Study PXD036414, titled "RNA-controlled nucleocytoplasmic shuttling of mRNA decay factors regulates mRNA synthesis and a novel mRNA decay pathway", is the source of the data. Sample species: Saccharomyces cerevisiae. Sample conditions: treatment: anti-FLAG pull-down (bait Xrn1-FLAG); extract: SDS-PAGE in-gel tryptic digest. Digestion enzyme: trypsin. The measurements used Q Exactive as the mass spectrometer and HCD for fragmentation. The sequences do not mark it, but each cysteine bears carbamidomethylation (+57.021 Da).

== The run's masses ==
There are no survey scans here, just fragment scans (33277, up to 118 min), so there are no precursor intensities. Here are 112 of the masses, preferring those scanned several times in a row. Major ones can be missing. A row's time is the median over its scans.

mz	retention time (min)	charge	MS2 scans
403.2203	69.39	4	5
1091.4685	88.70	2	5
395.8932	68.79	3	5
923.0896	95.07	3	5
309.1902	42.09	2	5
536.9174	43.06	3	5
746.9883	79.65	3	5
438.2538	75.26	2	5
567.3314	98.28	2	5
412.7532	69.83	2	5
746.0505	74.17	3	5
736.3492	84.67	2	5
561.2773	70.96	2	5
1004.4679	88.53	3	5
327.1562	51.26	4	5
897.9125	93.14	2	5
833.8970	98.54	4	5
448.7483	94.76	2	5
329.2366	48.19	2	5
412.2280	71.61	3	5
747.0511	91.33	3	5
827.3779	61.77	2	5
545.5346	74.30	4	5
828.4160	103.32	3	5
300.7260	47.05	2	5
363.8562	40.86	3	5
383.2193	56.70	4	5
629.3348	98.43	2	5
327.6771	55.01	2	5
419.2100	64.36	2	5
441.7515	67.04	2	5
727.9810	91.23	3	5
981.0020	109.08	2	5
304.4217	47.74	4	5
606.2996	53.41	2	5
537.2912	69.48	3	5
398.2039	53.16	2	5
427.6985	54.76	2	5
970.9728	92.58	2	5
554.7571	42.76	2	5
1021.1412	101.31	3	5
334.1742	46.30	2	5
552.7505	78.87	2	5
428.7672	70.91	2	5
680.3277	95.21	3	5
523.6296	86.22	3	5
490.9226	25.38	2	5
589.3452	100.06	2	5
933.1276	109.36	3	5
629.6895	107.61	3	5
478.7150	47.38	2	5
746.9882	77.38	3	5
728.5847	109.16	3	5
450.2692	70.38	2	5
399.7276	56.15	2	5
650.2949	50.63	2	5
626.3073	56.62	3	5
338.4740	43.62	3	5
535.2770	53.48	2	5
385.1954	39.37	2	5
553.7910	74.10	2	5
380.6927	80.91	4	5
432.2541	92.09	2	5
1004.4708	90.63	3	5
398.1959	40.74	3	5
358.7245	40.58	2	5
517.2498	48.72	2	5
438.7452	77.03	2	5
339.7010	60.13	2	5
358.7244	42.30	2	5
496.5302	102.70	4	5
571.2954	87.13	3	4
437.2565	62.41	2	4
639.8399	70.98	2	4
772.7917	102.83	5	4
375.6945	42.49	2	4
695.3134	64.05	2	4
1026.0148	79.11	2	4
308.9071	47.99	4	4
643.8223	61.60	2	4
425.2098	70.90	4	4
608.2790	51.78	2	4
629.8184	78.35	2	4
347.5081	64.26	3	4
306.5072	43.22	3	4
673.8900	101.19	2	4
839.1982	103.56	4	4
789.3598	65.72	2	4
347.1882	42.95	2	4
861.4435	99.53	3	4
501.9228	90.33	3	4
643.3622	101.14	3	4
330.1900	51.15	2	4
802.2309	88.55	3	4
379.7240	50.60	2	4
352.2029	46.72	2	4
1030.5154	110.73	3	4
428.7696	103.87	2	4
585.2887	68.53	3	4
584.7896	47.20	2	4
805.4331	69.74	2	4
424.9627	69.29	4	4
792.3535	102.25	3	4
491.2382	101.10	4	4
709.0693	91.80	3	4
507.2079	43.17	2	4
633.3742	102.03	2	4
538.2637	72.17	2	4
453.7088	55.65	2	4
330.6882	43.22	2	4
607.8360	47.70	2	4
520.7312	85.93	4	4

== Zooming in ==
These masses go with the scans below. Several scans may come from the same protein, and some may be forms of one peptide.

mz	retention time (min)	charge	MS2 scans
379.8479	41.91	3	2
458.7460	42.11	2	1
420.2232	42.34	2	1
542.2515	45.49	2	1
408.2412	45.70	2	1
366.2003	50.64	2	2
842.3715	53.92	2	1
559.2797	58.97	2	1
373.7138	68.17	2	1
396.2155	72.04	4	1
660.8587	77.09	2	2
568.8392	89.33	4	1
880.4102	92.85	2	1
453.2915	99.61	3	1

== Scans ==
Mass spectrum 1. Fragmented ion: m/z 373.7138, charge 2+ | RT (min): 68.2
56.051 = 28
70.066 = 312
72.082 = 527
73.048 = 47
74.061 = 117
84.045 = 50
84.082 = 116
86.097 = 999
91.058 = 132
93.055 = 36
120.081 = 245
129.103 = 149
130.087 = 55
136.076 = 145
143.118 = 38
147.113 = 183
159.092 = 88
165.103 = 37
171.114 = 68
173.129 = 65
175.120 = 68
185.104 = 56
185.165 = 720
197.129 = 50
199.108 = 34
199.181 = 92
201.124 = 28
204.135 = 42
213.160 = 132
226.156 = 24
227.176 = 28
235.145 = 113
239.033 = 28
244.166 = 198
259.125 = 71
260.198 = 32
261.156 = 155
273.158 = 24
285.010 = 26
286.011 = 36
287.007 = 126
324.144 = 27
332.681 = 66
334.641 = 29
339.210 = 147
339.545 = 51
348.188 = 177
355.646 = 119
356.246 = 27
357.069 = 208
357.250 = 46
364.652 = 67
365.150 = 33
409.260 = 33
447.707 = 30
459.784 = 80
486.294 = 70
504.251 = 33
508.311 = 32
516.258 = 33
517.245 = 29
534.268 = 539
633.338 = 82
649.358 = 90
Peak labels: 147.113 y1; 204.135 y2; 261.156 y3; 348.188 y4; 534.268 y5; 633.338 y6; 213.160 b2; 129.103 y1-H2O; 130.087 y1-NH3; 516.258 y5-H2O; 517.245 y5-NH3; 259.125 y5-NH3 2+; 185.165 a2; 72.082 imm(V); 84.082 imm(K-NH3); 86.097 imm(L/I); 159.092 imm(W)
Peptide call: LVWSGGK - 0.99
Source protein: Coatomer subunit beta' (SEC27, P41811)

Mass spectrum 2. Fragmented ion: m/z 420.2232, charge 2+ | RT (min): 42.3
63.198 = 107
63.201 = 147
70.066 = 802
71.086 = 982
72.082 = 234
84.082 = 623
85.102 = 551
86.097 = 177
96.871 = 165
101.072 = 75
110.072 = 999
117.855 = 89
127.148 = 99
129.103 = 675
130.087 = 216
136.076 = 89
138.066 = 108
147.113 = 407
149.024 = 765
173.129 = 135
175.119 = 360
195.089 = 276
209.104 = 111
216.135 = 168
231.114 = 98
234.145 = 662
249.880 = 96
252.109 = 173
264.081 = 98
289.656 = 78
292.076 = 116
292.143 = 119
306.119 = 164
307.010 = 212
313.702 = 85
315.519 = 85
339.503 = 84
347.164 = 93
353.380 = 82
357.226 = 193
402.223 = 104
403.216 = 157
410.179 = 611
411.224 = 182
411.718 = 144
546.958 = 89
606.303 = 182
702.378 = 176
Peak labels: 147.113 y1; 234.145 y2; 702.378 y7; 195.089 b2; 410.179 b4; 606.303 b6; 129.103 y1-H2O; 130.087 y1-NH3; 216.135 y2-H2O; 70.066 imm(P); 72.082 imm(V); 84.082 imm(K-NH3); 110.072 imm(H)
Peptide call: HGTNPVSK - 0.98
Source protein: S-adenosyl-L-methionine-dependent tRNA 4-demethylwyosine synthase (TYW1, Q08960)

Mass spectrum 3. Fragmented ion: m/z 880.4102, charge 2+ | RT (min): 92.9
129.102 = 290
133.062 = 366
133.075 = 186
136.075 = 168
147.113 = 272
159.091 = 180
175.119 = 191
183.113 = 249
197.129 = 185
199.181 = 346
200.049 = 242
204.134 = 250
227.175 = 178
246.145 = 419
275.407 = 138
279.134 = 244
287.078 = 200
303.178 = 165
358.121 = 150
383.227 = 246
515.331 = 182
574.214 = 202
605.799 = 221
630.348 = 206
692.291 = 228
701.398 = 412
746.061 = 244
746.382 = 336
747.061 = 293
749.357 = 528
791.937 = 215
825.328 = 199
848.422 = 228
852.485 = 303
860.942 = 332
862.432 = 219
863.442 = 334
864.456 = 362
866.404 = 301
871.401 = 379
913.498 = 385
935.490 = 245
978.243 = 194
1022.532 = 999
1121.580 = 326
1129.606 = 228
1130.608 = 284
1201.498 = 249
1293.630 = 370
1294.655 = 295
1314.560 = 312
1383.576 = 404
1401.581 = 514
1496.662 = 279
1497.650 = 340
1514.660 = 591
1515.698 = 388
Peak labels: 175.119 y1; 303.178 y2; 515.331 y4; 630.348 y5; 701.398 y6; 864.456 y7; 935.490 y8; 1022.532 y9; 1121.580 y10; 1293.630 y12; 871.401 precursor-NH3 2+; 136.075 imm(Y)
Peptide call: GFNM[+15.9949]GDVSAYADLVQR as its M+1 isotope - 0.95
Source protein: S-adenosyl-L-methionine-dependent tRNA 4-demethylwyosine synthase (TYW1, Q08960)

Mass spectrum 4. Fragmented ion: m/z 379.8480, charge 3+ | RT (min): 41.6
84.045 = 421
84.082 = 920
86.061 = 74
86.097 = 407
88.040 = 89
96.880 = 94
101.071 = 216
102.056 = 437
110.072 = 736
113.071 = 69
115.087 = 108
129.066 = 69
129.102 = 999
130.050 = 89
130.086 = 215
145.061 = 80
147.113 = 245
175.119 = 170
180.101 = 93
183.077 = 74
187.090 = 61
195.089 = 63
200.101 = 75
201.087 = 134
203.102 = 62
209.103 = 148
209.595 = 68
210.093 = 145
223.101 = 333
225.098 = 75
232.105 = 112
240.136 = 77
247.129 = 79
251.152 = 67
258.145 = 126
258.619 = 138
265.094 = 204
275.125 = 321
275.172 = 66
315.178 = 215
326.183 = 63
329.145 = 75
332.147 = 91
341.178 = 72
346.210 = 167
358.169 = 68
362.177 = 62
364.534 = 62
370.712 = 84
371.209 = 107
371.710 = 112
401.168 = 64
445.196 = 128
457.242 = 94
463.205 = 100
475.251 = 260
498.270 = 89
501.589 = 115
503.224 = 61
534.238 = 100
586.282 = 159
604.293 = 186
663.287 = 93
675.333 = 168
Peak labels: 147.113 y1; 275.172 y2; 346.210 y3; 475.251 y4; 604.293 y5; 675.333 y6; 275.125 b2; 463.205 b4; 232.105 b4 2+; 534.238 b5; 663.287 b6; 332.147 b6 2+; 129.102 y1-H2O; 130.086 y1-NH3; 258.145 y2-NH3; 457.242 y4-H2O; 586.282 y5-H2O; 358.169 b3-H2O; 445.196 b4-H2O; 223.101 b4-H2O 2+; 258.619 b5-H2O 2+; 247.129 a2; 329.145 int. EAQ; 401.168 int. AEEA; 84.045 imm(E-H2O); 84.082 imm(K-NH3); 101.071 imm(Q); 102.056 imm(E); 110.072 imm(H)
Peptide call: HHTSAEEAQK - 0.99
Source protein: Pre-mRNA-splicing factor ATP-dependent RNA helicase PRP43 (PRP43, P53131)

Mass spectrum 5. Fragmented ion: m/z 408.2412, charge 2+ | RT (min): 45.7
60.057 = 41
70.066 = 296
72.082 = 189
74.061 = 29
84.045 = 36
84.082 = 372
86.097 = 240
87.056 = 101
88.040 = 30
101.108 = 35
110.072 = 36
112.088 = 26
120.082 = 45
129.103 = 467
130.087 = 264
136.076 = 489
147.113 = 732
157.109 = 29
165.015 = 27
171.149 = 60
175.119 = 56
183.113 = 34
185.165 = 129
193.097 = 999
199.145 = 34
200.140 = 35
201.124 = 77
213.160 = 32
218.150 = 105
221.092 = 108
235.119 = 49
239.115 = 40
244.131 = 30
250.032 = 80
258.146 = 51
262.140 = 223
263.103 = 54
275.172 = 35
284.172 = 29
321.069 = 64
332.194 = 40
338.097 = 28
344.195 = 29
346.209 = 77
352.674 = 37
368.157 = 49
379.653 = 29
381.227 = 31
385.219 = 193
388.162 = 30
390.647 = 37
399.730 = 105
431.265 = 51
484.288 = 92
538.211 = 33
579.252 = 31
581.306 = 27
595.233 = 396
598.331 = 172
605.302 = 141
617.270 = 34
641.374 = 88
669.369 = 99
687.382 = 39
Peak labels: 147.113 y1; 218.150 y2; 332.194 y3; 431.265 y4; 385.219 b3; 484.288 b4; 598.331 b5; 669.369 b6; 129.103 y1-H2O; 130.087 y1-NH3; 200.140 y2-H2O; 201.124 y2-NH3; 581.306 b5-NH3; 641.374 a6; 399.730 precursor-NH3 2+; 72.082 imm(V); 84.082 imm(K-NH3); 86.097 imm(L/I); 87.056 imm(N); 88.040 imm(D); 101.108 imm(K); 112.088 imm(R-NH3)
Peptide call: RIDVNAK - 0.90
Source protein: Coatomer subunit beta' (SEC27, P41811)

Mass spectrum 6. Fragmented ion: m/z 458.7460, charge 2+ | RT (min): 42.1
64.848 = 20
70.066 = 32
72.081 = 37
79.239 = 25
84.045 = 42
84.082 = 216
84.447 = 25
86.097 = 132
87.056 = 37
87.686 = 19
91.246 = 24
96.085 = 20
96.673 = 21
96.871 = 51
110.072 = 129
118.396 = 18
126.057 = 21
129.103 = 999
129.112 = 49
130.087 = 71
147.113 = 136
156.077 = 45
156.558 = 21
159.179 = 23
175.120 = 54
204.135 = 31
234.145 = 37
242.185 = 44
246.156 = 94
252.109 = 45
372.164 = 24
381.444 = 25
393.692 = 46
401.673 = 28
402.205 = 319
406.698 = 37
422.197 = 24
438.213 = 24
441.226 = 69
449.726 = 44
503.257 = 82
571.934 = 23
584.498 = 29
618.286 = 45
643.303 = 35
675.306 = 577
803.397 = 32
Peak labels: 175.120 y1; 246.156 y2; 503.257 y4; 618.286 y5; 675.306 y6; 803.397 y7; 402.205 y7 2+; 242.185 b2; 393.692 y7-NH3 2+; 84.045 imm(E-H2O); 84.082 imm(K-NH3); 86.097 imm(L/I); 129.112 imm(R)
Peptide call: LKGDQEAR - 0.99
Source protein: Glycine--tRNA ligase 1, mitochondrial (GRS1, P38088)

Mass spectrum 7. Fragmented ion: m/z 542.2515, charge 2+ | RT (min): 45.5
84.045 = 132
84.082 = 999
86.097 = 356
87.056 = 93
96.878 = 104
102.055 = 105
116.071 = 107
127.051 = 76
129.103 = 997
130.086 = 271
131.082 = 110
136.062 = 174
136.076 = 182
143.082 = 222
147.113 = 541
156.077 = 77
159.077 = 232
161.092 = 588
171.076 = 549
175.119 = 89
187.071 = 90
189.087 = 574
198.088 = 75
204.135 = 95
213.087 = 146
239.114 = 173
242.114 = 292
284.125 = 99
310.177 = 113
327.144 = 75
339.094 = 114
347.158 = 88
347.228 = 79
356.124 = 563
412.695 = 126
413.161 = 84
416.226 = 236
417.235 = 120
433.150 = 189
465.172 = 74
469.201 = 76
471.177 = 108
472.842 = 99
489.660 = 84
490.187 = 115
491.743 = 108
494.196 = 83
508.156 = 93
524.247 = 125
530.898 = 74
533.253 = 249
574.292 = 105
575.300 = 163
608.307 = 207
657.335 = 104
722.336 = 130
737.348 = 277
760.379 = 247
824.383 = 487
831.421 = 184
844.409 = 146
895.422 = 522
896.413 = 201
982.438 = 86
Peak labels: 147.113 y1; 347.228 y3; 608.307 y5; 737.348 y6; 824.383 y7; 412.695 y7 2+; 895.422 y8; 189.087 b2; 347.158 b4; 129.103 y1-H2O; 130.086 y1-NH3; 760.379 y7-CH4SO; 831.421 y8-CH4SO; 171.076 b2-H2O; 242.114 b3-H2O; 161.092 a2; 533.253 precursor-H2O 2+; 84.045 imm(E-H2O); 84.082 imm(K-NH3); 86.097 imm(L/I); 87.056 imm(N); 102.055 imm(E)
Peptide call: TSASENM[+15.9949]SLK - 0.99
Source protein: Inositol hexakisphosphate and diphosphoinositol-pentakisphosphate kinase (VIP1, Q06685)

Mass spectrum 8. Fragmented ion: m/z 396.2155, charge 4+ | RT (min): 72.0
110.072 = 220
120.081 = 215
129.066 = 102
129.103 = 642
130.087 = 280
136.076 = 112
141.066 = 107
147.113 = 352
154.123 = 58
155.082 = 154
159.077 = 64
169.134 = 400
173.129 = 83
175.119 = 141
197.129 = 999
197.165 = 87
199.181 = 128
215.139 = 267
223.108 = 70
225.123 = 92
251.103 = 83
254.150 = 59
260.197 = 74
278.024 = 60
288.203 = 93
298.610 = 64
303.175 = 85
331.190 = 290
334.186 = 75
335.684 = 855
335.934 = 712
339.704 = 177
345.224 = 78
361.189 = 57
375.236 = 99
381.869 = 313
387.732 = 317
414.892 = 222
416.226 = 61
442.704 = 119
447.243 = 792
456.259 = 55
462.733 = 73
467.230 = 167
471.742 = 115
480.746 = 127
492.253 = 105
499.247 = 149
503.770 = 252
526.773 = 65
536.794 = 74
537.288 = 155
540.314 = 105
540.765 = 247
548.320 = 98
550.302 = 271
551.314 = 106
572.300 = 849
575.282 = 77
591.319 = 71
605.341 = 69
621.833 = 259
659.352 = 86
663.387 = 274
Peak labels: 147.113 y1; 260.197 y2; 503.770 y8 2+; 572.300 y9 2+; 381.869 y9 3+; 621.833 y10 2+; 414.892 y10 3+; 447.243 y11 3+; 335.684 y11 4+; 129.103 y1-H2O; 130.087 y1-NH3; 225.123 b2-H2O; 215.139 a2; 334.186 int. PVH; 110.072 imm(H); 120.081 imm(F); 335.934 y11 4+ isotope
Peptide call: ELPVHAQRDEFLK - 0.99
Source protein: Pre-mRNA-splicing factor ATP-dependent RNA helicase PRP43 (PRP43, P53131)

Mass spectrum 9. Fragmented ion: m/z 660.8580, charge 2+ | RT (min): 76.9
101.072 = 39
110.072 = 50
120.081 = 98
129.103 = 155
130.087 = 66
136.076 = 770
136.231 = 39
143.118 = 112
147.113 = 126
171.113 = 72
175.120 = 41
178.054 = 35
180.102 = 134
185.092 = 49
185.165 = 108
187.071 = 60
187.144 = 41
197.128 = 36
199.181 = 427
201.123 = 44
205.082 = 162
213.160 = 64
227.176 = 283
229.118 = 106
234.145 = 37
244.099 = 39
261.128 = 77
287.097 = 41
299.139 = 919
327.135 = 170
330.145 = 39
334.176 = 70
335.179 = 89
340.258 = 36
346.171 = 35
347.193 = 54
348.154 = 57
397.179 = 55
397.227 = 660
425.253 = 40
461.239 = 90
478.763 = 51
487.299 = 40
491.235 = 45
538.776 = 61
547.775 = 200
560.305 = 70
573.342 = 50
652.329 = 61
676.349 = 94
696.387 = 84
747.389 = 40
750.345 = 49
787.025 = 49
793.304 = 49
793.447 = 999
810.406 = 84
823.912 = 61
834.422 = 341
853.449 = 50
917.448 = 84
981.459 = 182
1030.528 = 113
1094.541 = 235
Peak labels: 147.113 y1; 347.193 y3; 676.349 y6; 747.389 y7; 834.422 y8; 981.459 y9; 491.235 y9 2+; 1094.541 y10; 547.775 y10 2+; 227.176 b2; 340.258 b3; 487.299 b4; 129.103 y1-H2O; 130.087 y1-NH3; 199.181 a2
Peptide call: IIIM[+15.9949]SATLDAEK - 0.99
Source protein: Pre-mRNA-splicing factor ATP-dependent RNA helicase PRP43 (PRP43, P53131)

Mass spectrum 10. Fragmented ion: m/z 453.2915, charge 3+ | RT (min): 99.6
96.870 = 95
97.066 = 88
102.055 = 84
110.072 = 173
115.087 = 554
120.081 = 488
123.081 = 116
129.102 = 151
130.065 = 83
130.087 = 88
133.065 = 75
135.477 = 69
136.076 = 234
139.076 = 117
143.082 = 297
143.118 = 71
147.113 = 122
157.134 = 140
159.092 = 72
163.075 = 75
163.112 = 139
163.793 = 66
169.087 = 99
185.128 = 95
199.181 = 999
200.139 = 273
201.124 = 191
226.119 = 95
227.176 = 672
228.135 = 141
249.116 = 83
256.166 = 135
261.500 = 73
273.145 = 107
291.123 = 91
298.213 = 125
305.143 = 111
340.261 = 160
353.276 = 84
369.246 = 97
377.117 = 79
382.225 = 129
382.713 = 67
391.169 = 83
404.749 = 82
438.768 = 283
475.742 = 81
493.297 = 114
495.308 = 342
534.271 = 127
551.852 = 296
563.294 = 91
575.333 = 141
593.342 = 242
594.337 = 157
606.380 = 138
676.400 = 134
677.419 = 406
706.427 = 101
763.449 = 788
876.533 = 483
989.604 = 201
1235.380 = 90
Peak labels: 147.113 y1; 593.342 y5; 706.427 y6; 763.449 y7; 382.225 y7 2+; 876.533 y8; 438.768 y8 2+; 989.604 y9; 495.308 y9 2+; 551.852 y10 2+; 143.082 b2; 256.166 b3; 369.246 b4; 606.380 b12 2+; 129.102 y1-H2O; 130.087 y1-NH3; 115.087 a2; 157.134 int. AI-CO; 185.128 int. AI; 199.181 int. II-CO; 227.176 int. II; 228.135 int. GLG; 298.213 int. AII; 340.261 int. IIL; 120.081 imm(F)
Peptide call: AAIILIGLGFNKK - 0.99
Source protein: ABC transporter ATP-binding protein ARB1 (ARB1, P40024)

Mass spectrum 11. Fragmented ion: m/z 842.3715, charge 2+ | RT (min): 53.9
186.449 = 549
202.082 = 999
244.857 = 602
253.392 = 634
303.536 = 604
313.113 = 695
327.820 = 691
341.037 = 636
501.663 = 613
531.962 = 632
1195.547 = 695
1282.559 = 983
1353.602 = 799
Peak labels: 1195.547 y11; 1282.559 y12; 1353.602 y13; 202.082 b2; 313.113 b3-H2O
Peptide call: NSEASSTDNSLENSTK - 0.90
Source protein: Uncharacterized protein YKL075C (YKL075C, P36083)

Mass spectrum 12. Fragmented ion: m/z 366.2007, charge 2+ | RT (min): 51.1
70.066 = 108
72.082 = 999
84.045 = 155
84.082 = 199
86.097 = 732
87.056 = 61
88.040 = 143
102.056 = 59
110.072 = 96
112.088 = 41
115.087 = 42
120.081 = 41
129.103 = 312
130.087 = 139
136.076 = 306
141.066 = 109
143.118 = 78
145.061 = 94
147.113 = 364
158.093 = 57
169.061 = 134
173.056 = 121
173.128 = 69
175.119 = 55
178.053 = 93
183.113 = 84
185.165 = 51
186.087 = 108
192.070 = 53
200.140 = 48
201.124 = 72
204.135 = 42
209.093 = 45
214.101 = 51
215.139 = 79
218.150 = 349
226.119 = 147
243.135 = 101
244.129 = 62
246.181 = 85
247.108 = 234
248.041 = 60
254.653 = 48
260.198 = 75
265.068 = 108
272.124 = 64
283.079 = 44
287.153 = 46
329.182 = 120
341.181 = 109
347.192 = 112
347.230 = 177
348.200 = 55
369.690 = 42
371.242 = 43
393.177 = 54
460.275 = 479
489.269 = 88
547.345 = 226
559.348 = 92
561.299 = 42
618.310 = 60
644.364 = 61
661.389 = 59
Peak labels: 147.113 y1; 218.150 y2; 347.192 y3; 460.275 y4; 559.348 y5; 173.056 b2; 272.124 b3; 129.103 y1-H2O; 130.087 y1-NH3; 200.140 y2-H2O; 201.124 y2-NH3; 329.182 y3-H2O; 88.040 a1; 145.061 a2; 244.129 a3; 215.139 int. IE-CO; 243.135 int. IE; 72.082 imm(V); 84.045 imm(E-H2O); 84.082 imm(K-NH3); 86.097 imm(L/I); 102.056 imm(E)
Peptide call: DGVIEAK - 0.98
Source protein: 26S proteasome regulatory subunit RPN3 (RPN3, P40016)

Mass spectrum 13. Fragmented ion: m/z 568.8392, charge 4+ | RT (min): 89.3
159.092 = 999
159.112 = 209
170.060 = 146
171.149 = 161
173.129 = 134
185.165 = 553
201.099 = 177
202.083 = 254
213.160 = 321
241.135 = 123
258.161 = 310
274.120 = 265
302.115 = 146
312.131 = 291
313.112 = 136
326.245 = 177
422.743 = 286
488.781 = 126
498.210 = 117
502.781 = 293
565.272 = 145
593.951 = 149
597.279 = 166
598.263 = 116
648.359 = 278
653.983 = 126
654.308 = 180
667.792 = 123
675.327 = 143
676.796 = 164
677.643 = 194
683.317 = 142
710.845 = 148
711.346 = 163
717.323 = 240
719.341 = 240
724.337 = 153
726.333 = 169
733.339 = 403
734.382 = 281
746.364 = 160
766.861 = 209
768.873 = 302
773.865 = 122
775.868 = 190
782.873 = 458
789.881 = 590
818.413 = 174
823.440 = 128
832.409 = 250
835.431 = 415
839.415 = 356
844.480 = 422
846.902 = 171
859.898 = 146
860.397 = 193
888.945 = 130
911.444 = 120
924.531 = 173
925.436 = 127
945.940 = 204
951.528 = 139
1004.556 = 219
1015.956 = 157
Peak labels: 159.112 y3 2+; 648.359 y6; 844.480 y8; 422.743 y8 2+; 213.160 b2; 326.245 b3; 185.165 a2
Peptide call: VLLVPLSNHKDLVPVTTEVAK - 0.90
Source protein: Glycine--tRNA ligase 1, mitochondrial (GRS1, P38088)

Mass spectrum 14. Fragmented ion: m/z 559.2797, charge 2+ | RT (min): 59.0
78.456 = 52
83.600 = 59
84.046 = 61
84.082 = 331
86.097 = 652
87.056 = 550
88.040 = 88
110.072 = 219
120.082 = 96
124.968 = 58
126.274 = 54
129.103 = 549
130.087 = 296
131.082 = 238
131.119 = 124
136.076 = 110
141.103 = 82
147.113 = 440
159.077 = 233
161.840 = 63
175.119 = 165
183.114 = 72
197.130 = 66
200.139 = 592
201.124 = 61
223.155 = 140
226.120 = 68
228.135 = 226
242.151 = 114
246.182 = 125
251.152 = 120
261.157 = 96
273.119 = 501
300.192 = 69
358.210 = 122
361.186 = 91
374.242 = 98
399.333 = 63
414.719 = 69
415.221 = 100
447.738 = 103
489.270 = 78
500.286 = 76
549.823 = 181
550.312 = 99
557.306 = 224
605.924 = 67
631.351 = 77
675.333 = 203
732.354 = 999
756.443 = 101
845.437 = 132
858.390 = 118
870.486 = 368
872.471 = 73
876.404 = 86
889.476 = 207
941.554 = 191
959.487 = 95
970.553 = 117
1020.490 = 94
Peak labels: 147.113 y1; 261.157 y2; 374.242 y3; 489.270 y4; 675.333 y6; 732.354 y7; 845.437 y8; 959.487 y9; 159.077 b2; 273.119 b3; 129.103 y1-H2O; 130.087 y1-NH3; 131.082 a2; 228.135 int. IGG; 84.046 imm(E-H2O); 84.082 imm(K-NH3); 86.097 imm(L/I); 87.056 imm(N); 88.040 imm(D)
Peptide call: SANIGGEDLNK - 0.99
Source protein: Nucleolar protein NET1 (NET1, P47035)

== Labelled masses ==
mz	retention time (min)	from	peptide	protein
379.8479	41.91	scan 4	HHTSAEEAQK	PRP43
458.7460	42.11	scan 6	LKGDQEAR	GRS1
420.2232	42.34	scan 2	HGTNPVSK	TYW1
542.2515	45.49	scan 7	TSASENM[+15.9949]SLK	VIP1
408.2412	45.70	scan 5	RIDVNAK	SEC27
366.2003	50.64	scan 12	DGVIEAK	RPN3
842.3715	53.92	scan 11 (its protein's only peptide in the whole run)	NSEASSTDNSLENSTK	YKL075C (rests on one peptide)
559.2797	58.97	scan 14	SANIGGEDLNK	NET1
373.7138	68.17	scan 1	LVWSGGK	SEC27
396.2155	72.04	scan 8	ELPVHAQRDEFLK	PRP43
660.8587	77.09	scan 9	IIIM[+15.9949]SATLDAEK	PRP43
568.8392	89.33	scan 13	VLLVPLSNHKDLVPVTTEVAK	GRS1
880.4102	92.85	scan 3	GFNM[+15.9949]GDVSAYADLVQR as its M+1 isotope	TYW1
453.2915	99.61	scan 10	AAIILIGLGFNKK	ARB1

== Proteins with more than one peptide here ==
- Scans 1 and 5: 2 peptides of Coatomer subunit beta' (SEC27, P41811). These scans cover residues 315-321 and 466-472 of its 889 residues.
- Scans 2 and 3: 2 peptides of S-adenosyl-L-methionine-dependent tRNA 4-demethylwyosine synthase (TYW1, Q08960). These scans cover residues 489-496 and 644-659 of its 810 residues.
- Scans 4, 8 and 9: 3 peptides of Pre-mRNA-splicing factor ATP-dependent RNA helicase PRP43 (PRP43, P53131). These scans cover residues 56-65, 92-104 and 243-254 of its 767 residues.
- Scans 6 and 13: 2 peptides of Glycine--tRNA ligase 1, mitochondrial (GRS1, P38088). These scans cover residues 145-152 and 571-591 of its 690 residues.